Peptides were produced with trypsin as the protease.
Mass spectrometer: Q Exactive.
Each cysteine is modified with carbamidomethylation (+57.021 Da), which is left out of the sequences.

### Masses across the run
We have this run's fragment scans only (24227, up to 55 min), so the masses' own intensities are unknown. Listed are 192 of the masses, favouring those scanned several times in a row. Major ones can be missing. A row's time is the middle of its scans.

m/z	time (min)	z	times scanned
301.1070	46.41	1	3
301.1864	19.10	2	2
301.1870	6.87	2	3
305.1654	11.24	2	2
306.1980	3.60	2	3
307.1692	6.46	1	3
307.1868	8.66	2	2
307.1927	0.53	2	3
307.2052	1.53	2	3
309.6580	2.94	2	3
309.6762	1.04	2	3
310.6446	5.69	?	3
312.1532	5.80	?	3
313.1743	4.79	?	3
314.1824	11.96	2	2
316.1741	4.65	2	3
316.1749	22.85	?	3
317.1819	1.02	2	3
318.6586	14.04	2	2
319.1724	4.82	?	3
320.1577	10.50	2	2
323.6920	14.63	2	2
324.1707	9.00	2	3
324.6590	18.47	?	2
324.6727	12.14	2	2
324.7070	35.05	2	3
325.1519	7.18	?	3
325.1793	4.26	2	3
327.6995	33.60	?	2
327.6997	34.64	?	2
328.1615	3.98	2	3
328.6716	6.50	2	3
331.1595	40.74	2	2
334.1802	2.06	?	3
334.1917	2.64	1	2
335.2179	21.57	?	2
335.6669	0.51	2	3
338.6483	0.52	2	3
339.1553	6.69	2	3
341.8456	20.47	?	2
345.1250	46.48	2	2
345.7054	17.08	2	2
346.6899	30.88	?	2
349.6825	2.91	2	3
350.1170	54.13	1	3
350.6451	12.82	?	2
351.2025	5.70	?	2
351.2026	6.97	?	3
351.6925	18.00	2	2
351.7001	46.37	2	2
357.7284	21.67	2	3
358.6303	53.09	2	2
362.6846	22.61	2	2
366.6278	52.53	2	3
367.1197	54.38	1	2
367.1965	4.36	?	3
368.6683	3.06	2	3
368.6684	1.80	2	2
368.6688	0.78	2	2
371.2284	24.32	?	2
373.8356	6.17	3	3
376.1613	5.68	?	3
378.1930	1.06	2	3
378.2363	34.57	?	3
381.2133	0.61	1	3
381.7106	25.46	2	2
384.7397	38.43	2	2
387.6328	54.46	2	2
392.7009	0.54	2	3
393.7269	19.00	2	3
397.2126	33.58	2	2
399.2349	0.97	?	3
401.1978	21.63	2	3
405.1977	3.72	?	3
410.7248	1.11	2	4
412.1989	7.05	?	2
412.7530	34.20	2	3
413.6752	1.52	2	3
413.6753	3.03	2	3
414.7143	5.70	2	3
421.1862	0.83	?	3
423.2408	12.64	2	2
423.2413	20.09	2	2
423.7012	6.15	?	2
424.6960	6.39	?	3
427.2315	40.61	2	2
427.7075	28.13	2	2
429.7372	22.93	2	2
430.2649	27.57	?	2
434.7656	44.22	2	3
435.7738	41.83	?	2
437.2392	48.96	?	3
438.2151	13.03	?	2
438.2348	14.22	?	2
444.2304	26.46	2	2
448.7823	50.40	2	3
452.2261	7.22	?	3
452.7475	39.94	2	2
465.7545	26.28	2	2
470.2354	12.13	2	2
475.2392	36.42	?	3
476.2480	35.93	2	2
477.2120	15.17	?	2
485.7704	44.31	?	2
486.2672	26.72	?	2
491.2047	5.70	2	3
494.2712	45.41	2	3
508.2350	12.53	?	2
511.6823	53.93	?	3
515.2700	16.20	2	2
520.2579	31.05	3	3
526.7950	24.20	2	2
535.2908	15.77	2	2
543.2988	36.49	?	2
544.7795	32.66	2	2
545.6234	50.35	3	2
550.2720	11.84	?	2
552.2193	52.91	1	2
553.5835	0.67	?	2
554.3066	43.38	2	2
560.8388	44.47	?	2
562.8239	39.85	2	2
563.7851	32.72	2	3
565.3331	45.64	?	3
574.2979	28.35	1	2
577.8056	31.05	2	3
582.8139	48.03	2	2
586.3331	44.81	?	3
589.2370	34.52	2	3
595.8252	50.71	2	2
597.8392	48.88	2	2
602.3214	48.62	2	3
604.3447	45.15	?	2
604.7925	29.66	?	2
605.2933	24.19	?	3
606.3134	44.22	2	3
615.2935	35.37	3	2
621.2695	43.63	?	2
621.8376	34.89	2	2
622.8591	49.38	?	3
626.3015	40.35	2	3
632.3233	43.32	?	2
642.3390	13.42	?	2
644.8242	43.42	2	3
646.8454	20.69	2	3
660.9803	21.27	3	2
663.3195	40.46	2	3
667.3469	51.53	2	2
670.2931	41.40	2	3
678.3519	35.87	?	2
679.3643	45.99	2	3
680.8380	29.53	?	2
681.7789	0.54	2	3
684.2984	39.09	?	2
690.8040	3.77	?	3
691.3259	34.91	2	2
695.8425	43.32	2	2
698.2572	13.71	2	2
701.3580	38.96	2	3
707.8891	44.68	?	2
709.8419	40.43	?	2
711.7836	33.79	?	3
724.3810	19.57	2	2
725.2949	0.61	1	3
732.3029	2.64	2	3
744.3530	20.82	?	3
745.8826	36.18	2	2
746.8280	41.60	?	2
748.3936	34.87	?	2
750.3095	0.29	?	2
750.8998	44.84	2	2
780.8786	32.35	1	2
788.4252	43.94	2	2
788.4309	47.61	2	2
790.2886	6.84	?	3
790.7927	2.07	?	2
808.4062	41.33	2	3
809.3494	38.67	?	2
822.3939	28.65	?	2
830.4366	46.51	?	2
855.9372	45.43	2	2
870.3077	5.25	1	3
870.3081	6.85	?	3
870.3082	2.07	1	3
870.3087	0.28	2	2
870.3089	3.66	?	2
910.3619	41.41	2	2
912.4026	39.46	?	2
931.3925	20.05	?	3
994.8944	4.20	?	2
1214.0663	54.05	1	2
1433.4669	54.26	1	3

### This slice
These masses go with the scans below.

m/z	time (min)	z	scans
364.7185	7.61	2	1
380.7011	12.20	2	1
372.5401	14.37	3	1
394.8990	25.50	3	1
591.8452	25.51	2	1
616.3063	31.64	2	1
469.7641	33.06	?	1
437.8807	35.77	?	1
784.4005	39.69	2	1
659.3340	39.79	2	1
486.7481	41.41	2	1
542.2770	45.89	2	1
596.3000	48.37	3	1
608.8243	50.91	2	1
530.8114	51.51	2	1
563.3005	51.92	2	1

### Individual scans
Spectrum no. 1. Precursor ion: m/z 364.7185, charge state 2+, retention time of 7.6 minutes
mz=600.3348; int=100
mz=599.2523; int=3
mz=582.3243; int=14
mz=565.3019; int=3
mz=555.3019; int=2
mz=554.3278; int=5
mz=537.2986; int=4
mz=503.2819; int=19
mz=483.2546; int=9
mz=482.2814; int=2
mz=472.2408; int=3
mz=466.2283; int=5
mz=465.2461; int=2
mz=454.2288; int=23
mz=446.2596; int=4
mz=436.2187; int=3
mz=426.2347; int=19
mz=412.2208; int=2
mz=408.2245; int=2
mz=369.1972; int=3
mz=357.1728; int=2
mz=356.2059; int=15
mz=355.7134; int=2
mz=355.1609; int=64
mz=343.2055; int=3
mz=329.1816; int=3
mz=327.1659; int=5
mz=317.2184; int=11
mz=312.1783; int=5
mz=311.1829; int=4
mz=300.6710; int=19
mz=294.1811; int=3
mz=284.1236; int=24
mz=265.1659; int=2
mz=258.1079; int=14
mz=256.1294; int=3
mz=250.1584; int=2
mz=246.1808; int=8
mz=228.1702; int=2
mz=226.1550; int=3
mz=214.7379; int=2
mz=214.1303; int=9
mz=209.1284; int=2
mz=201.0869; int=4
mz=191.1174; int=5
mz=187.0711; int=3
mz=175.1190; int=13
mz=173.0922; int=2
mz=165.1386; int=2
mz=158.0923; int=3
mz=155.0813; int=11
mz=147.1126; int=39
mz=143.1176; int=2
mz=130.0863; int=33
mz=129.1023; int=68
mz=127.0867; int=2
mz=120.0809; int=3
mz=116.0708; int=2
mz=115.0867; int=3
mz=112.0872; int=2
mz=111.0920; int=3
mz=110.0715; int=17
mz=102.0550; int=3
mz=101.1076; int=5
Ions assigned: 101.11 a_1 | 102.06 immonium E | 127.09 internal PG-CO | 129.10 y_1-H2O | 130.09 y_1-NH3 | 147.11 y_1 | 155.08 internal PG | 173.09 internal EA-CO | 187.07 internal GE | 201.09 internal EA | 209.13 b_2-NH3 | 226.16 b_2 | 228.17 y_2-H2O | 246.18 y_2 | 258.11 internal GEA | 265.17 b_3-H2O | 284.12 internal PGE | 300.67 y_6²⁺ | 317.22 y_3 | 355.16 internal PGEA | 355.71 precursor-H2O²⁺ | 356.21 precursor-NH3²⁺ | 412.22 b_4 | 446.26 y_4 | 454.23 internal PGEAV | 465.25 b_5-H2O | 466.23 b_5-NH3 | 483.25 b_5 | 503.28 y_5 | 554.33 a_6 | 565.30 b_6-NH3 | 582.32 b_6 | 600.33 y_6
Candidate: KPGEAVK (very strong, 99%)

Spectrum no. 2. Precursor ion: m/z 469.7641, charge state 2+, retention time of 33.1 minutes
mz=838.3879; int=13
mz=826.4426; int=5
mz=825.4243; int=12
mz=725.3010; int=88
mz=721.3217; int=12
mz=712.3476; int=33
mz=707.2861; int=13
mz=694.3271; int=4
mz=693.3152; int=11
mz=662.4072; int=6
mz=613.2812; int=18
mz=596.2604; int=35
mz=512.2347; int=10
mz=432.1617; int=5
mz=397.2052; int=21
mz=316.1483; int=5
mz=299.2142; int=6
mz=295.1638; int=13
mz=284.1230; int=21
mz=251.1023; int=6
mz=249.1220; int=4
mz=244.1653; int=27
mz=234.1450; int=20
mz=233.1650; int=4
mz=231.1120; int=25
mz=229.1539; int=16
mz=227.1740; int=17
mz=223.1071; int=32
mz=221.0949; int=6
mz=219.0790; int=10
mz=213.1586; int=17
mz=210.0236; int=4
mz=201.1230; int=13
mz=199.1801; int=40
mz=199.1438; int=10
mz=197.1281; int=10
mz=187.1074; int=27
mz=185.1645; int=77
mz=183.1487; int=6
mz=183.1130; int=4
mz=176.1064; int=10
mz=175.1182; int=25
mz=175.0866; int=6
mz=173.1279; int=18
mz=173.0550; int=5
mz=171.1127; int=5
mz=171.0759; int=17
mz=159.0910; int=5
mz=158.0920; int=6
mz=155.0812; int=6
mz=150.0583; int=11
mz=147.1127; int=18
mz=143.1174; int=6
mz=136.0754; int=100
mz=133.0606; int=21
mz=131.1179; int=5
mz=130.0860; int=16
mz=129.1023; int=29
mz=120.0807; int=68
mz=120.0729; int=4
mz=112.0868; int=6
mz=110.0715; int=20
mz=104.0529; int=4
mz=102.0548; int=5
Ions assigned: 129.10 y_1-H2O | 130.09 y_1-NH3 | 136.08 immonium Y | 147.11 y_1 | 199.18 a_2 | 227.17 b_2 | 234.15 y_2 | 316.15 internal VTD | 397.21 y_3 | 512.23 y_4 | 596.26 y_5-NH3 | 613.28 y_5 | 694.33 y_6-H2O | 712.35 y_6 | 825.42 y_7
Candidate: ILVTDYSK (very strong, 99%)

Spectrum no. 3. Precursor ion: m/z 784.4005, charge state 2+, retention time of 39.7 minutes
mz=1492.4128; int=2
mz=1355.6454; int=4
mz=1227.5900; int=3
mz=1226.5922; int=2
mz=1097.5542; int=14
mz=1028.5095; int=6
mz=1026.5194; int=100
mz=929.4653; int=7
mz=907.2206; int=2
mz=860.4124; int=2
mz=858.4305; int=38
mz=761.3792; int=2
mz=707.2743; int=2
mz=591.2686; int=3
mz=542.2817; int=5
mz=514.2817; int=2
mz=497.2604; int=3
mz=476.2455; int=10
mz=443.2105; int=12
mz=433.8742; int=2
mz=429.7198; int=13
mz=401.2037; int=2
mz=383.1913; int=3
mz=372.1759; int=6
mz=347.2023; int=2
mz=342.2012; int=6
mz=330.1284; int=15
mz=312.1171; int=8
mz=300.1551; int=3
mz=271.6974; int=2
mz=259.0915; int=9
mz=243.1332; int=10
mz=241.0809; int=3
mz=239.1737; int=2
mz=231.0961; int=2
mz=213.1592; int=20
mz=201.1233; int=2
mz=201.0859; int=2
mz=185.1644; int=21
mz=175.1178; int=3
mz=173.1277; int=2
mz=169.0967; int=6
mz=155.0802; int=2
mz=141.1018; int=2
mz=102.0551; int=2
Ions assigned: 102.06 immonium E | 141.10 internal AP-CO | 155.08 internal PG | 169.10 internal AP | 175.12 y_1 | 185.16 a_2 | 201.09 internal EA | 213.16 b_2 | 231.10 internal ET | 241.08 internal EE-H2O | 243.13 internal LE | 259.09 internal EE | 312.12 internal EEA-H2O | 330.13 internal EEA | 342.20 b_3 | 347.20 y_3 | 372.18 internal LEE | 383.19 internal PGID | 429.72 y_8²⁺ | 443.21 internal LEEA | 476.25 y_4 | 514.28 a_5 | 542.28 b_5 | 591.27 y_5 | 761.38 y_7 | 858.43 y_8 | 929.47 y_9 | 1026.52 y_10 | 1097.55 y_11 | 1226.59 y_12 | 1227.59 y_12 M+1 | 1355.65 y_13
Candidate: VLEEAPAPGIDETAR (very strong, 99%)

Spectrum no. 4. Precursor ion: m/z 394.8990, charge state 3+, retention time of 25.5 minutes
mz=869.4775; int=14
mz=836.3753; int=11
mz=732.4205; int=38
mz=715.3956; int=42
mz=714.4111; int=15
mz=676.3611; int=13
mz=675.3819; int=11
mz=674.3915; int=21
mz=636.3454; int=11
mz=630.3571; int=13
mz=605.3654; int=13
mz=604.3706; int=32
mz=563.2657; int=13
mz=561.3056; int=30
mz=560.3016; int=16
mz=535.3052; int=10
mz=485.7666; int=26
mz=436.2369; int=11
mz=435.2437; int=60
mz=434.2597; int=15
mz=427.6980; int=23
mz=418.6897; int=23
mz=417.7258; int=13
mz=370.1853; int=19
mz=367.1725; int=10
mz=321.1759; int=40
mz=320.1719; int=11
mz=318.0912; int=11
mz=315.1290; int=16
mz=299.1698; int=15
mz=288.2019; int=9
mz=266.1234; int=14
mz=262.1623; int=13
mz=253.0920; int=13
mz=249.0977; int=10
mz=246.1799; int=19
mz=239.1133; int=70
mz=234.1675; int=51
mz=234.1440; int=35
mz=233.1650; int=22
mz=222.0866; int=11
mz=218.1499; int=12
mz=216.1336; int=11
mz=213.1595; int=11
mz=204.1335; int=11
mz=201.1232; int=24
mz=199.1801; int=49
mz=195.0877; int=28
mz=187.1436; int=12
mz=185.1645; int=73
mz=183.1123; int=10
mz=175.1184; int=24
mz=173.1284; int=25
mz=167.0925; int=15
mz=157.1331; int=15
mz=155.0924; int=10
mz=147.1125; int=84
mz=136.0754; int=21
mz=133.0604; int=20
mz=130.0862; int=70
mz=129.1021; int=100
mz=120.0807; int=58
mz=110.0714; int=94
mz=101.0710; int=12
Ions assigned: 101.07 immonium Q | 110.07 immonium H | 129.10 y_1-H2O | 130.09 y_1-NH3 | 147.11 y_1 | 173.13 internal VT-CO | 183.11 internal VT-H2O | 185.16 a_2 | 201.12 internal VT | 213.16 b_2 | 216.13 y_2-H2O | 234.14 y_2 | 239.11 internal TH | 266.12 internal HQ | 299.17 internal QGL | 321.18 y_3 | 367.17 internal THQ | 434.26 y_4 | 435.24 y_8²⁺ | 485.77 y_9²⁺ | 535.31 y_10²⁺ | 604.37 y_6 | 636.35 b_6 | 714.41 y_7-H2O | 715.40 y_7-NH3 | 732.42 y_7 | 869.48 y_8
Candidate: IVTHQGLLSSK (very strong, 99%)

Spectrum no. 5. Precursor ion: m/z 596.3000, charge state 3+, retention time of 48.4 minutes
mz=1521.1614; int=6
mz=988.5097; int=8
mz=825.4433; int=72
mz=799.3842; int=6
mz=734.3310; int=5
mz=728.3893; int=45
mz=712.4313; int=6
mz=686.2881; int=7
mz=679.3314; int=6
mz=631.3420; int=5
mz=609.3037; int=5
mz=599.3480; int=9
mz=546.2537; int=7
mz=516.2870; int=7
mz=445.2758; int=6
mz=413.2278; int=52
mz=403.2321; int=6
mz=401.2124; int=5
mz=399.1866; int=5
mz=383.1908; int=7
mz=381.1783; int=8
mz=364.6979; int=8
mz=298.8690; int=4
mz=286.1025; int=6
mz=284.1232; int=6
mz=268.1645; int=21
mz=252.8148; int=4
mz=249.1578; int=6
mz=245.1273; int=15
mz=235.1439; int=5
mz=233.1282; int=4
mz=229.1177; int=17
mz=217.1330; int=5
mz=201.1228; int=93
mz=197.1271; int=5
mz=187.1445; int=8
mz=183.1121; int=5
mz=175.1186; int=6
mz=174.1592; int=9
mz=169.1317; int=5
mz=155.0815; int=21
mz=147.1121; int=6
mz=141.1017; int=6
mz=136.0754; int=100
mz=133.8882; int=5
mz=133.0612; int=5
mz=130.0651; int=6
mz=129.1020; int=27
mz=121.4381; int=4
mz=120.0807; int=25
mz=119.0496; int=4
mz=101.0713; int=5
Ions assigned: 101.07 immonium Q | 129.10 y_1-H2O | 136.08 immonium Y | 147.11 y_1 | 155.08 internal PG | 201.12 a_2 | 229.12 b_2 | 268.16 internal PGI | 284.12 internal PAD | 364.70 y_7²⁺ | 381.18 internal PPAD | 383.19 internal DPGI | 399.19 b_4-H2O | 413.23 y_8²⁺ | 445.28 y_4 | 631.34 y_6 | 686.29 b_7 | 728.39 y_7 | 799.38 b_8 | 825.44 y_8 | 988.51 y_9
Candidate: DITSDPGIYPPADVQAK (very strong, 99%)

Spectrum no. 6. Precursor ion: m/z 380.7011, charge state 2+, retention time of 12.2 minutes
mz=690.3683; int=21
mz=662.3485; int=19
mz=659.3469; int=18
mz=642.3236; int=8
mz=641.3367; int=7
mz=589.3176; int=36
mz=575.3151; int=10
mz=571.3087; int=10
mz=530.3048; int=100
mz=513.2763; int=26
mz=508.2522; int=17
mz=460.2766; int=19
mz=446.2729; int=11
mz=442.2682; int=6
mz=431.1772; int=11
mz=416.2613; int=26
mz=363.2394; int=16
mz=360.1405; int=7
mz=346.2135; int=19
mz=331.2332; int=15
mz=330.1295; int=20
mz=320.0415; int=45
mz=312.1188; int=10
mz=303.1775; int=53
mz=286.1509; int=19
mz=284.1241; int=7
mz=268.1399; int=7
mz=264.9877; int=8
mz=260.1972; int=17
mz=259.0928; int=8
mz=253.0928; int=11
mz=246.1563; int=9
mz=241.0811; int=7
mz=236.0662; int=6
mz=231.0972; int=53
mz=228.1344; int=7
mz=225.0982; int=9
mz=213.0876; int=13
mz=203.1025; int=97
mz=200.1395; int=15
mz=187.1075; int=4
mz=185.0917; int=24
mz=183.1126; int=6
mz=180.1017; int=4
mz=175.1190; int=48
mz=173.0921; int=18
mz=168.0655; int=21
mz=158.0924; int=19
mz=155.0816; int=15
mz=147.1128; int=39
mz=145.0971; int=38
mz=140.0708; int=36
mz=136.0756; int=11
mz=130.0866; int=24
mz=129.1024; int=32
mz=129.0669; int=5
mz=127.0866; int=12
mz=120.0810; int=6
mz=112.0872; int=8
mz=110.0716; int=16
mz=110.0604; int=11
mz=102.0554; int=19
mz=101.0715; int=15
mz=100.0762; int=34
Ions assigned: 102.06 immonium E | 112.09 immonium R-NH3 | 158.09 y_1-NH3 | 175.12 y_1 | 203.10 a_2 | 213.09 b_2-H2O | 231.10 b_2 | 246.16 y_2 | 286.15 y_3-NH3 | 303.18 y_3 | 416.26 y_4 | 513.28 y_5-NH3 | 530.30 y_5 | 641.34 y_6-H2O | 642.32 y_6-NH3 | 659.35 y_6
Candidate: TENIGAR (very strong, 99%)

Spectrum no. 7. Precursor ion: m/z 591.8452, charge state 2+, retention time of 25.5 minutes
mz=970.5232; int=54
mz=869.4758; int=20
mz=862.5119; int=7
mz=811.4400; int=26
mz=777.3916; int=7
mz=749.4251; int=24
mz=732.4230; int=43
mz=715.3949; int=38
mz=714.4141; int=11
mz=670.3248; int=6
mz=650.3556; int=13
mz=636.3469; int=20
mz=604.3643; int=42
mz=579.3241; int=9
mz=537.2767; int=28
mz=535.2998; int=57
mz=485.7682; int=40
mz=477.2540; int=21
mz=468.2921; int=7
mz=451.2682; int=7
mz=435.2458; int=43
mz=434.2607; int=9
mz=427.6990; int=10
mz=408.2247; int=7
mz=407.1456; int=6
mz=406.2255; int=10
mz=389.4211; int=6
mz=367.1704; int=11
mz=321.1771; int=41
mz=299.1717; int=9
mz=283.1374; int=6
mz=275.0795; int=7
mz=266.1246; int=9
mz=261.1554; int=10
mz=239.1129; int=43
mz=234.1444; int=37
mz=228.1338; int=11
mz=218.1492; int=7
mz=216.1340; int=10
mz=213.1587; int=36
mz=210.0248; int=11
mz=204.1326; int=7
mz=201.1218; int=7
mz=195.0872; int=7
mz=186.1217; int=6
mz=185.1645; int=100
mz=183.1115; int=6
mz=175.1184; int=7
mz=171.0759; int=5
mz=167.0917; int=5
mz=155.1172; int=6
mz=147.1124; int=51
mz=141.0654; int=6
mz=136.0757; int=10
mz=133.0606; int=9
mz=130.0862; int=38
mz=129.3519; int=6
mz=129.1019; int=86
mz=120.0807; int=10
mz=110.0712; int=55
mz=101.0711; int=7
The same neutral mass as scan 4, at another charge and at about the same time. Recurring here: that scan's y_3, y_4, y_6, y_7, y_8, y_8²⁺, y_9²⁺ and y_10²⁺.
Ions assigned: 101.07 immonium Q | 110.07 immonium H | 129.10 y_1-H2O | 130.09 y_1-NH3 | 147.11 y_1 | 183.11 internal VT-H2O | 185.16 a_2 | 201.12 internal VT | 213.16 b_2 | 216.13 y_2-H2O | 234.14 y_2 | 239.11 internal TH | 266.12 internal HQ | 299.17 internal QGL | 321.18 y_3 | 367.17 internal THQ | 434.26 y_4 | 435.25 y_8²⁺ | 451.27 b_4 | 477.25 y_9-NH3²⁺ | 485.77 y_9²⁺ | 535.30 y_10²⁺ | 579.32 b_5 | 604.36 y_6 | 636.35 b_6 | 714.41 y_7-H2O | 715.39 y_7-NH3 | 732.42 y_7 | 749.43 b_7 | 862.51 b_8 | 869.48 y_8 | 970.52 y_9
Candidate: IVTHQGLLSSK (very strong, 99%)

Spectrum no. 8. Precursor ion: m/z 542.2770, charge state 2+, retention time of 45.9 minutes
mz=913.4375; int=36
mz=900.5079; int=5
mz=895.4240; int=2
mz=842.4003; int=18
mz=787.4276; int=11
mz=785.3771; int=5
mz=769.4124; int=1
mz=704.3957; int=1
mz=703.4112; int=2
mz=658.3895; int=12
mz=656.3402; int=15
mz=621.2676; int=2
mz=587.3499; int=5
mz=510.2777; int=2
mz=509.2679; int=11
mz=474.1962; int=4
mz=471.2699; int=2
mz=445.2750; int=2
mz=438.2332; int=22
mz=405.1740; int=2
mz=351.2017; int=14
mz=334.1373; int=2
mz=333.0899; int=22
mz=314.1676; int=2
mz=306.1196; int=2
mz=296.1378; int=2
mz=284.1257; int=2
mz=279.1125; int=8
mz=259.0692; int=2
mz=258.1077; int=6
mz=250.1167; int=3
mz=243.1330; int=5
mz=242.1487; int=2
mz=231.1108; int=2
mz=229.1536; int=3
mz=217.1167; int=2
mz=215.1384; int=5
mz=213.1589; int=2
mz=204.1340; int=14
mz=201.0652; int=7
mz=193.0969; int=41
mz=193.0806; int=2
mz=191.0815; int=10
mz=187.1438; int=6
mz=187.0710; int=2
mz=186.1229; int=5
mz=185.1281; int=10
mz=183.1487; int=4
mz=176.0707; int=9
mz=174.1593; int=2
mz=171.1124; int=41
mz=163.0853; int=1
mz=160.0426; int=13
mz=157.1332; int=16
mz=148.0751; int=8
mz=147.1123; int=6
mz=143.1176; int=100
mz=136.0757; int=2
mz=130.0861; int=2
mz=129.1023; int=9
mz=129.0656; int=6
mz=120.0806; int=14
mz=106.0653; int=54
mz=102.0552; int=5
Ions assigned: 102.06 immonium E | 120.08 immonium F | 129.07 internal AG | 129.10 y_1-H2O | 130.09 y_1-NH3 | 143.12 a_2 | 147.11 y_1 | 171.11 b_2 | 186.12 y_2-H2O | 187.07 internal GE | 204.13 y_2 | 242.15 b_3 | 258.11 internal AGE | 334.14 internal GEF | 351.20 y_3 | 405.17 internal AGEF | 438.23 y_4 | 509.27 y_5 | 656.34 y_6 | 785.38 y_7 | 842.40 y_8 | 895.42 y_9-H2O | 913.44 y_9
Candidate: AVAGEFASFGK (very strong, 99%)

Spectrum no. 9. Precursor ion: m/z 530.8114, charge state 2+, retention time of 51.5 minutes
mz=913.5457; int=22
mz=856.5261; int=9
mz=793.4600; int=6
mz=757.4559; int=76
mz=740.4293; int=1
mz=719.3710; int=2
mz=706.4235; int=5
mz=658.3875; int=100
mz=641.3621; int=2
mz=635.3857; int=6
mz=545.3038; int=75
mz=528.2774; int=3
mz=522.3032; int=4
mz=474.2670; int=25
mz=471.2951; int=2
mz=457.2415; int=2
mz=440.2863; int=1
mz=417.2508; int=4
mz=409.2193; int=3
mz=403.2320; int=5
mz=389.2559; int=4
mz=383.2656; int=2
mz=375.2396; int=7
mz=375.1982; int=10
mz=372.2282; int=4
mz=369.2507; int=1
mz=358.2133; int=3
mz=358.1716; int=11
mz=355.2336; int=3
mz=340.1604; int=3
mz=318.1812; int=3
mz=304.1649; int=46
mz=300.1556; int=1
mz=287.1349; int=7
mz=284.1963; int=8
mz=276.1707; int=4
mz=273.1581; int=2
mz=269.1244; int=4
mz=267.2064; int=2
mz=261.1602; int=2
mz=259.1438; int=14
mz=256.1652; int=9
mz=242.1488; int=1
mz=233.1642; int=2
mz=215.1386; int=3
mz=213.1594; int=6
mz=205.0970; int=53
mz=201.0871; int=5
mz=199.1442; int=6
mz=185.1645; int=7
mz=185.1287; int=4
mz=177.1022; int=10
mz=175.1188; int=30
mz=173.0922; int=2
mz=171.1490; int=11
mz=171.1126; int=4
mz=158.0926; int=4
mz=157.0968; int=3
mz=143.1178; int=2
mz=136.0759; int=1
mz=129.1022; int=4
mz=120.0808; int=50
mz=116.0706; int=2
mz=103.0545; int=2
Ions assigned: 120.08 immonium F | 129.10 internal GV-CO | 143.12 internal AV-CO | 157.10 internal GV | 158.09 y_1-NH3 | 171.11 internal AV | 171.15 internal VV-CO | 173.09 internal AE-CO | 175.12 y_1 | 177.10 a_2 | 185.13 internal LA | 185.16 internal VL-CO | 199.14 internal VV | 201.09 internal AE | 205.10 b_2 | 213.16 internal VL | 242.15 internal AVA | 256.17 internal GVV | 273.16 y_5²⁺ | 276.17 a_3 | 284.20 internal VLA | 287.13 y_2-NH3 | 300.16 internal VAE | 304.16 b_3 | 355.23 internal LAVA | 358.17 y_3-NH3 | 369.25 internal GVVL | 375.20 y_3 | 375.24 a_4 | 383.27 internal VVLA | 403.23 b_4 | 457.24 y_4-NH3 | 474.27 y_4 | 528.28 y_5-NH3 | 545.30 y_5 | 641.36 y_6-NH3 | 658.39 y_6 | 740.43 y_7-NH3 | 757.46 b_8 | 856.53 y_8 | 913.55 y_9
Candidate: FGVVLAVAER (very strong, 99%)

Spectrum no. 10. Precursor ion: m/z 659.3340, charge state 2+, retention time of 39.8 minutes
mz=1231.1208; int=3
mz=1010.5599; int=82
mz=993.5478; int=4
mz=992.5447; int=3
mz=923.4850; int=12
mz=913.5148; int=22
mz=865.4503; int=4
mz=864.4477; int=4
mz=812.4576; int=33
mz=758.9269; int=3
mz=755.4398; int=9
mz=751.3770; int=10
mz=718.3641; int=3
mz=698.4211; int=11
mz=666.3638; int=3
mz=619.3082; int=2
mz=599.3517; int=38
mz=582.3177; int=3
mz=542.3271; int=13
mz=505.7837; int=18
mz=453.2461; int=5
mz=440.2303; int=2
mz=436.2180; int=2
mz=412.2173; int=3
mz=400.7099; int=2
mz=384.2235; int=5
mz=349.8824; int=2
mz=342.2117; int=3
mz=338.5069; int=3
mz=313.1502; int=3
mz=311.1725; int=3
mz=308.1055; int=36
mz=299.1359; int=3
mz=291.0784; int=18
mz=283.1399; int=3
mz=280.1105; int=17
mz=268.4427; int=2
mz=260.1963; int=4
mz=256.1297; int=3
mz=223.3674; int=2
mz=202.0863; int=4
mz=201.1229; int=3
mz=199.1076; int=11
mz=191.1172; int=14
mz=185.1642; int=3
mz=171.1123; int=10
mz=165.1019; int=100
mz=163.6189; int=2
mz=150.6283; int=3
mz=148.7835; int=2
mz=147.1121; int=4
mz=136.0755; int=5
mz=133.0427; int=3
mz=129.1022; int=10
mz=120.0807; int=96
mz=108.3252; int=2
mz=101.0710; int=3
Ions assigned: 120.08 immonium F | 129.10 y_1-H2O | 133.04 immonium C(cam) | 147.11 y_1 | 171.11 internal PT-CO | 199.11 internal PT | 256.13 internal PTG | 260.20 y_2 | 280.11 a_2 | 283.14 internal PAN | 308.11 b_2 | 311.17 internal GVGP | 313.15 internal PTGG | 412.22 internal PTGGV | 505.78 y_11²⁺ | 542.33 y_5 | 582.32 y_6-NH3 | 599.35 y_6 | 698.42 y_7 | 755.44 y_8 | 812.46 y_9 | 913.51 y_10 | 992.54 y_11-H2O | 993.55 y_11-NH3 | 1010.56 y_11
Candidate: FCPTGGVGPANIK (very strong, 99%)

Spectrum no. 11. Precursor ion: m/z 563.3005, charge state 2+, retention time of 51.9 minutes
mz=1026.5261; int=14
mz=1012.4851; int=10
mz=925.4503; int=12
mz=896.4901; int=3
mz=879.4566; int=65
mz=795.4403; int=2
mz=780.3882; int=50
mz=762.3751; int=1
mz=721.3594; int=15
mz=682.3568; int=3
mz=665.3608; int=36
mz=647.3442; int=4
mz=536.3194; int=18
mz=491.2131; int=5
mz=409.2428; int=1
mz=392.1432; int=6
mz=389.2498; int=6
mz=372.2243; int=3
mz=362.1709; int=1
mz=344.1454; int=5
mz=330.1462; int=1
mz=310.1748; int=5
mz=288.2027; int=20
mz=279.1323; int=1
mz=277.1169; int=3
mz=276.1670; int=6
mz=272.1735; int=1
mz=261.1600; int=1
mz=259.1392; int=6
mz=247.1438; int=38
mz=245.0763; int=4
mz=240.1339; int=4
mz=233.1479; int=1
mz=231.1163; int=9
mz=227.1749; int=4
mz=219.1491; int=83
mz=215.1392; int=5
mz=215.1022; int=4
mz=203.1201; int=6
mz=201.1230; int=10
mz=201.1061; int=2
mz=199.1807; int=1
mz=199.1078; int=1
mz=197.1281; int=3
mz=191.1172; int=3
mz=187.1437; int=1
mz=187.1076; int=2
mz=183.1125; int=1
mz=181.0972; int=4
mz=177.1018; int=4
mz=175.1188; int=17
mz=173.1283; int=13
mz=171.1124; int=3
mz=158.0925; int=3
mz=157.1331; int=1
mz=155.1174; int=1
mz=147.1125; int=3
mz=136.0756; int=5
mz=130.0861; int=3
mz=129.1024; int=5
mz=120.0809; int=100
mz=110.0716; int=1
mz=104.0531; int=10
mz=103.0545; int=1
Ions assigned: 120.08 immonium F | 158.09 y_1-NH3 | 175.12 y_1 | 187.11 internal VD-CO | 187.14 internal IT-CO | 197.13 internal IT-H2O | 215.10 internal VD | 215.14 internal IT | 219.15 a_2 | 245.08 internal DE | 247.14 b_2 | 259.14 y_2-NH3 | 261.16 internal FI | 276.17 y_2 | 277.12 internal EF | 344.15 internal VDE | 362.17 internal FVD | 372.22 y_3-NH3 | 389.25 y_3 | 392.14 internal DEF | 491.21 internal FVDE | 536.32 y_4 | 647.34 y_5-H2O | 665.36 y_5 | 762.38 y_6-H2O | 780.39 y_6 | 879.46 y_7 | 1026.53 y_8
Candidate: VFVDEFITR (very strong, 99%)

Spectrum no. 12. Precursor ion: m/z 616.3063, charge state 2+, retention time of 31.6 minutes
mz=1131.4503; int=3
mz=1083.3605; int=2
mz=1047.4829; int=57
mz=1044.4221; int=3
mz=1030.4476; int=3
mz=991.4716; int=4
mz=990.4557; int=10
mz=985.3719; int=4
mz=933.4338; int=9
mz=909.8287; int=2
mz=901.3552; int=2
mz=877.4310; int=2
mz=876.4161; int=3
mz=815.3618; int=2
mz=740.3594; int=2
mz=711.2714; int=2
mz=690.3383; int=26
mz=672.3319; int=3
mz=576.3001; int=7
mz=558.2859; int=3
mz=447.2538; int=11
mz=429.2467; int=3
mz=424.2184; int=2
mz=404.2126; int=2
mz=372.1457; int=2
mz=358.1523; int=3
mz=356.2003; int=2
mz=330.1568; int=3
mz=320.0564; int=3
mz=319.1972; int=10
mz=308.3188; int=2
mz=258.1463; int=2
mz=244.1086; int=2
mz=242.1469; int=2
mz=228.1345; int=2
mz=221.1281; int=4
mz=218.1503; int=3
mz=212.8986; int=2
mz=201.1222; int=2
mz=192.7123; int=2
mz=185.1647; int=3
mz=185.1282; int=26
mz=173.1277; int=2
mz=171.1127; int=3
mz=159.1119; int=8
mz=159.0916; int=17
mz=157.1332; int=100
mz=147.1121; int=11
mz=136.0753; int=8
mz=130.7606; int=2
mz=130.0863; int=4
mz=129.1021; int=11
Ions assigned: 129.10 y_1-H2O | 130.09 y_1-NH3 | 147.11 y_1 | 157.13 a_2 | 159.09 immonium W | 171.11 internal LG | 185.13 b_2 | 201.12 y_2-NH3 | 218.15 y_2 | 228.13 internal LGG | 242.15 b_3 | 244.11 internal GW | 319.20 y_3 | 358.15 internal GWN | 429.25 y_4-H2O | 447.25 y_4 | 558.29 y_5-H2O | 576.30 y_5 | 672.33 y_6-H2O | 690.34 y_6 | 876.42 y_7 | 933.43 y_8 | 990.46 y_9 | 1030.45 y_10-NH3 | 1047.48 y_10
Candidate: ALGGGWNEQTAK (very strong, 99%)

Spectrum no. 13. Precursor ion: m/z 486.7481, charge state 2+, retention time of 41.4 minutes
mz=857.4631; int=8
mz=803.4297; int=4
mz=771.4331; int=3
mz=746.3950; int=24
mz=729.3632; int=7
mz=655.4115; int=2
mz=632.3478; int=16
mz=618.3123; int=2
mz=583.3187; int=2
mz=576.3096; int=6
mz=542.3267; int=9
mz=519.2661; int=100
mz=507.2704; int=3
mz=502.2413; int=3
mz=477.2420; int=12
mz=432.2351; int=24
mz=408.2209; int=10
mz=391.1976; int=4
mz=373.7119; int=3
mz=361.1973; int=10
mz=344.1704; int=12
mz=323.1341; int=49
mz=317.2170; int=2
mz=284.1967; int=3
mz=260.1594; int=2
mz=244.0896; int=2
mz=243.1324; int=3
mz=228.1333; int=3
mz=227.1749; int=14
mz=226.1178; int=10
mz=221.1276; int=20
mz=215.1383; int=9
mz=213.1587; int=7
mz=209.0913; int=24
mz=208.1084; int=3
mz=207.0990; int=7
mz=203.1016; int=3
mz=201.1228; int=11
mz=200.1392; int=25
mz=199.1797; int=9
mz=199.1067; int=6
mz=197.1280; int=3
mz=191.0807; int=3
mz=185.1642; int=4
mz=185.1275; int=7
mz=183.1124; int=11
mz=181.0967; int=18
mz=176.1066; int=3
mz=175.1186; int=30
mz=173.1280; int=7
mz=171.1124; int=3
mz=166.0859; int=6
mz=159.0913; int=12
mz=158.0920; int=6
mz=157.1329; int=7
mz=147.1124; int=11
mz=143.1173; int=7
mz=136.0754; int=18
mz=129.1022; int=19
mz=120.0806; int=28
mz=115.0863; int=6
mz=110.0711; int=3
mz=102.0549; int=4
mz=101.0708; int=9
Ions assigned: 102.05 a_1 | 158.09 y_1-NH3 | 159.09 immonium W | 173.13 internal IS-CO | 175.12 y_1 | 183.11 internal IS-H2O | 199.11 a_2 | 200.14 internal NI-CO | 201.12 internal IS | 209.09 b_2-H2O | 228.13 internal NI | 323.13 b_3-H2O | 344.17 y_2-NH3 | 361.20 y_2 | 432.24 y_3 | 502.24 y_4-NH3 | 519.27 y_4 | 632.35 y_5 | 729.36 y_6-NH3 | 746.40 y_6
Candidate: EPNISAWR (very strong, 99%)

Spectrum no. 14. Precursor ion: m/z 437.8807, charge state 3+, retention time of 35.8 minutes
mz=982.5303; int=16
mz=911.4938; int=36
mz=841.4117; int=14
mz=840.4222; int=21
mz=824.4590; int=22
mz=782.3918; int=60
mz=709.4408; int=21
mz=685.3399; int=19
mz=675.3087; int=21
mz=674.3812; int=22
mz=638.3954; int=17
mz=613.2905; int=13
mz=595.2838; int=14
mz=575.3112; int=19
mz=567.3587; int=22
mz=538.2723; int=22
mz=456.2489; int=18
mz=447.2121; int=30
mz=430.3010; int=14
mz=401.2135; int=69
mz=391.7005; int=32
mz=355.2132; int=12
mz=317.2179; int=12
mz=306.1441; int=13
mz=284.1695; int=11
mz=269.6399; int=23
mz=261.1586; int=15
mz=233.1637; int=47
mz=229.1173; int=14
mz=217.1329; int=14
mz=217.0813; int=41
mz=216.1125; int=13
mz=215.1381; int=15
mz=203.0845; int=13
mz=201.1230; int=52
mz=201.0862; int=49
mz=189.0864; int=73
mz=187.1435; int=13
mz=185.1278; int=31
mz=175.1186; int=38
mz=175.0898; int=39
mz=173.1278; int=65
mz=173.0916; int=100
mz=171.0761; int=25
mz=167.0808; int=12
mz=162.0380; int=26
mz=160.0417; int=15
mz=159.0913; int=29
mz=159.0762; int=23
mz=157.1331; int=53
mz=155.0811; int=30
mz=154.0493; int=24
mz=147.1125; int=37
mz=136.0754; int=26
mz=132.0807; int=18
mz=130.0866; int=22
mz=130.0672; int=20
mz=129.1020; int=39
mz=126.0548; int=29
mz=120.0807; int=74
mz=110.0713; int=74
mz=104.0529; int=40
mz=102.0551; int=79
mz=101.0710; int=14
Ions assigned: 102.06 immonium E | 110.07 immonium H | 120.08 immonium F | 175.12 y_1 | 189.09 a_2 | 217.08 b_2 | 269.64 y_4²⁺ | 391.70 y_6²⁺ | 401.21 y_3 | 447.21 b_8-H2O²⁺ | 538.27 y_4 | 685.34 y_5 | 782.39 y_6
Candidate: SEALEPFHPER (very strong, 98%)

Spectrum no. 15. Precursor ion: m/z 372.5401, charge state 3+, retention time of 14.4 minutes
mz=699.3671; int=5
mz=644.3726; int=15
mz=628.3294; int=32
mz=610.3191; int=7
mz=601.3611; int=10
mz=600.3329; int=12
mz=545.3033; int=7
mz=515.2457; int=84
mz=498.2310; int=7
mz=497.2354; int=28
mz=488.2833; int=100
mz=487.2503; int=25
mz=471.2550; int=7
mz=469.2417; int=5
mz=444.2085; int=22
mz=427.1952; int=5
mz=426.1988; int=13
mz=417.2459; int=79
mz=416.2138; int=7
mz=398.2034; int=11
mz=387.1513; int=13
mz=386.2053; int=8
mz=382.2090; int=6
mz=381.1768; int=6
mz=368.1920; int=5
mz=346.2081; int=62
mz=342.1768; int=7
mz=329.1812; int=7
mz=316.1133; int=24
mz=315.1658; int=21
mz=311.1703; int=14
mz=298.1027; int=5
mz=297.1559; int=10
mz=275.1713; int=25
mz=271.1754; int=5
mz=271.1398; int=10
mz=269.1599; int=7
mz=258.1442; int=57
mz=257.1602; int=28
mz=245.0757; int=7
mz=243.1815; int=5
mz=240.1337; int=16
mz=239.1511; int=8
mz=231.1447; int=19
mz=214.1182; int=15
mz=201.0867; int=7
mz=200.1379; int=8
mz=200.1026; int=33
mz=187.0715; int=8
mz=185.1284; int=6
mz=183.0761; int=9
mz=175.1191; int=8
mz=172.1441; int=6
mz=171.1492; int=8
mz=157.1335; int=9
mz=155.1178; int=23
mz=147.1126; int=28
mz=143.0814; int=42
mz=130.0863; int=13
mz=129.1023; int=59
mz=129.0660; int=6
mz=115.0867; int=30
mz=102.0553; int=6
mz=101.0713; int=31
Ions assigned: 101.07 immonium Q | 102.06 immonium E | 115.09 internal AA-CO | 129.10 y_1-H2O | 130.09 y_1-NH3 | 143.08 internal AA | 147.11 y_1 | 157.13 internal AL-CO | 172.14 a_2 | 183.08 internal EA-H2O | 185.13 internal AL | 187.07 internal AD | 200.10 internal AQ | 200.14 b_2 | 201.09 internal EA | 214.12 internal AAA | 245.08 internal DE | 257.16 y_2-H2O | 258.14 y_2-NH3 | 271.14 internal AAQ | 275.17 y_2 | 297.16 b_3-H2O | 298.10 internal ADE-H2O | 315.17 b_3 | 316.11 internal ADE | 329.18 y_3-NH3 | 342.18 internal AAAQ | 346.21 y_3 | 387.15 internal ADEA | 416.21 a_4 | 417.25 y_4 | 426.20 b_4-H2O | 444.21 b_4 | 471.26 y_5-NH3 | 487.25 a_5 | 488.28 y_5 | 497.24 b_5-H2O | 515.25 b_5 | 600.33 a_6 | 601.36 y_6 | 610.32 b_6-H2O | 628.33 b_6 | 699.37 b_7
Candidate: KADEALAAAQK (very strong, 99%)

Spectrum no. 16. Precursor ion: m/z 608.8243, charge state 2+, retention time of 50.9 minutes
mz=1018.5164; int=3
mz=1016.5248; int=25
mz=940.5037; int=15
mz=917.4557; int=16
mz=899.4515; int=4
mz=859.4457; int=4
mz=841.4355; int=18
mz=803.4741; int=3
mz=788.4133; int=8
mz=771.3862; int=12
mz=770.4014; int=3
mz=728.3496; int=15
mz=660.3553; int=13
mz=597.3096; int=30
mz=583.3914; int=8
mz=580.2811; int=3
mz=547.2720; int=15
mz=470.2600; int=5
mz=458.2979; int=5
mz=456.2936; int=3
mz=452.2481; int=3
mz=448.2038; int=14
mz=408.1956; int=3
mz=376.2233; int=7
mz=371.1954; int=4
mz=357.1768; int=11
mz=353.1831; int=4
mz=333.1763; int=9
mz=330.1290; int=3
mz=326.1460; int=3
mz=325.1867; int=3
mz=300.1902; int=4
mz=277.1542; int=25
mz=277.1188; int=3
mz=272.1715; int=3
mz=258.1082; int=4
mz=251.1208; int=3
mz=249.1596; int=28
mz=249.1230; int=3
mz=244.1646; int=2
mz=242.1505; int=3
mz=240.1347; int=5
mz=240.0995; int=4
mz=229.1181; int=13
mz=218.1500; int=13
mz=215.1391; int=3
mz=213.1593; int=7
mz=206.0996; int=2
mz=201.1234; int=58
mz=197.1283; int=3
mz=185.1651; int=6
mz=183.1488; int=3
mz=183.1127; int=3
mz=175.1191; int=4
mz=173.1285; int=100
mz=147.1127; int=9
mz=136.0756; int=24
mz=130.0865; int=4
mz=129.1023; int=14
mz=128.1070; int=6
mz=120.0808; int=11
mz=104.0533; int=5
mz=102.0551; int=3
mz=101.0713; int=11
Ions assigned: 101.07 immonium Q | 102.06 immonium E | 129.10 y_1-H2O | 130.09 y_1-NH3 | 147.11 y_1 | 173.13 a_2 | 183.11 b_2-H2O | 185.17 internal LV-CO | 201.12 b_2 | 213.16 internal LV | 218.15 y_2 | 229.12 internal VE | 240.10 internal EQ-H2O | 242.15 internal QL | 258.11 internal EQ | 300.19 b_3 | 330.13 internal VDD | 333.18 y_3 | 357.18 internal VEQ | 448.20 y_4 | 470.26 internal VEQL | 547.27 y_5 | 660.36 y_6 | 770.40 y_7-H2O | 771.39 y_7-NH3 | 788.41 y_7 | 899.45 y_8-H2O | 917.46 y_8 | 1016.52 y_9
Candidate: TVVEQLVDDAK (very strong, 99%)

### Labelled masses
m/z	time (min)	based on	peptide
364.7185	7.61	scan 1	KPGEAVK
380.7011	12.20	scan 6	TENIGAR
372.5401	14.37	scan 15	KADEALAAAQK
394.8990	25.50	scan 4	IVTHQGLLSSK
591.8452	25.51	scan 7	IVTHQGLLSSK
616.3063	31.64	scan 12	ALGGGWNEQTAK
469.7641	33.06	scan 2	ILVTDYSK
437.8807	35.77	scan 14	SEALEPFHPER
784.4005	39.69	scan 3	VLEEAPAPGIDETAR
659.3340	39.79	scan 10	FCPTGGVGPANIK
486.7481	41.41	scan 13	EPNISAWR
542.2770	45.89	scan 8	AVAGEFASFGK
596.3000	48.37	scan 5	DITSDPGIYPPADVQAK
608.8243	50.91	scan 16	TVVEQLVDDAK
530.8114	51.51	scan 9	FGVVLAVAER
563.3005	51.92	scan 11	VFVDEFITR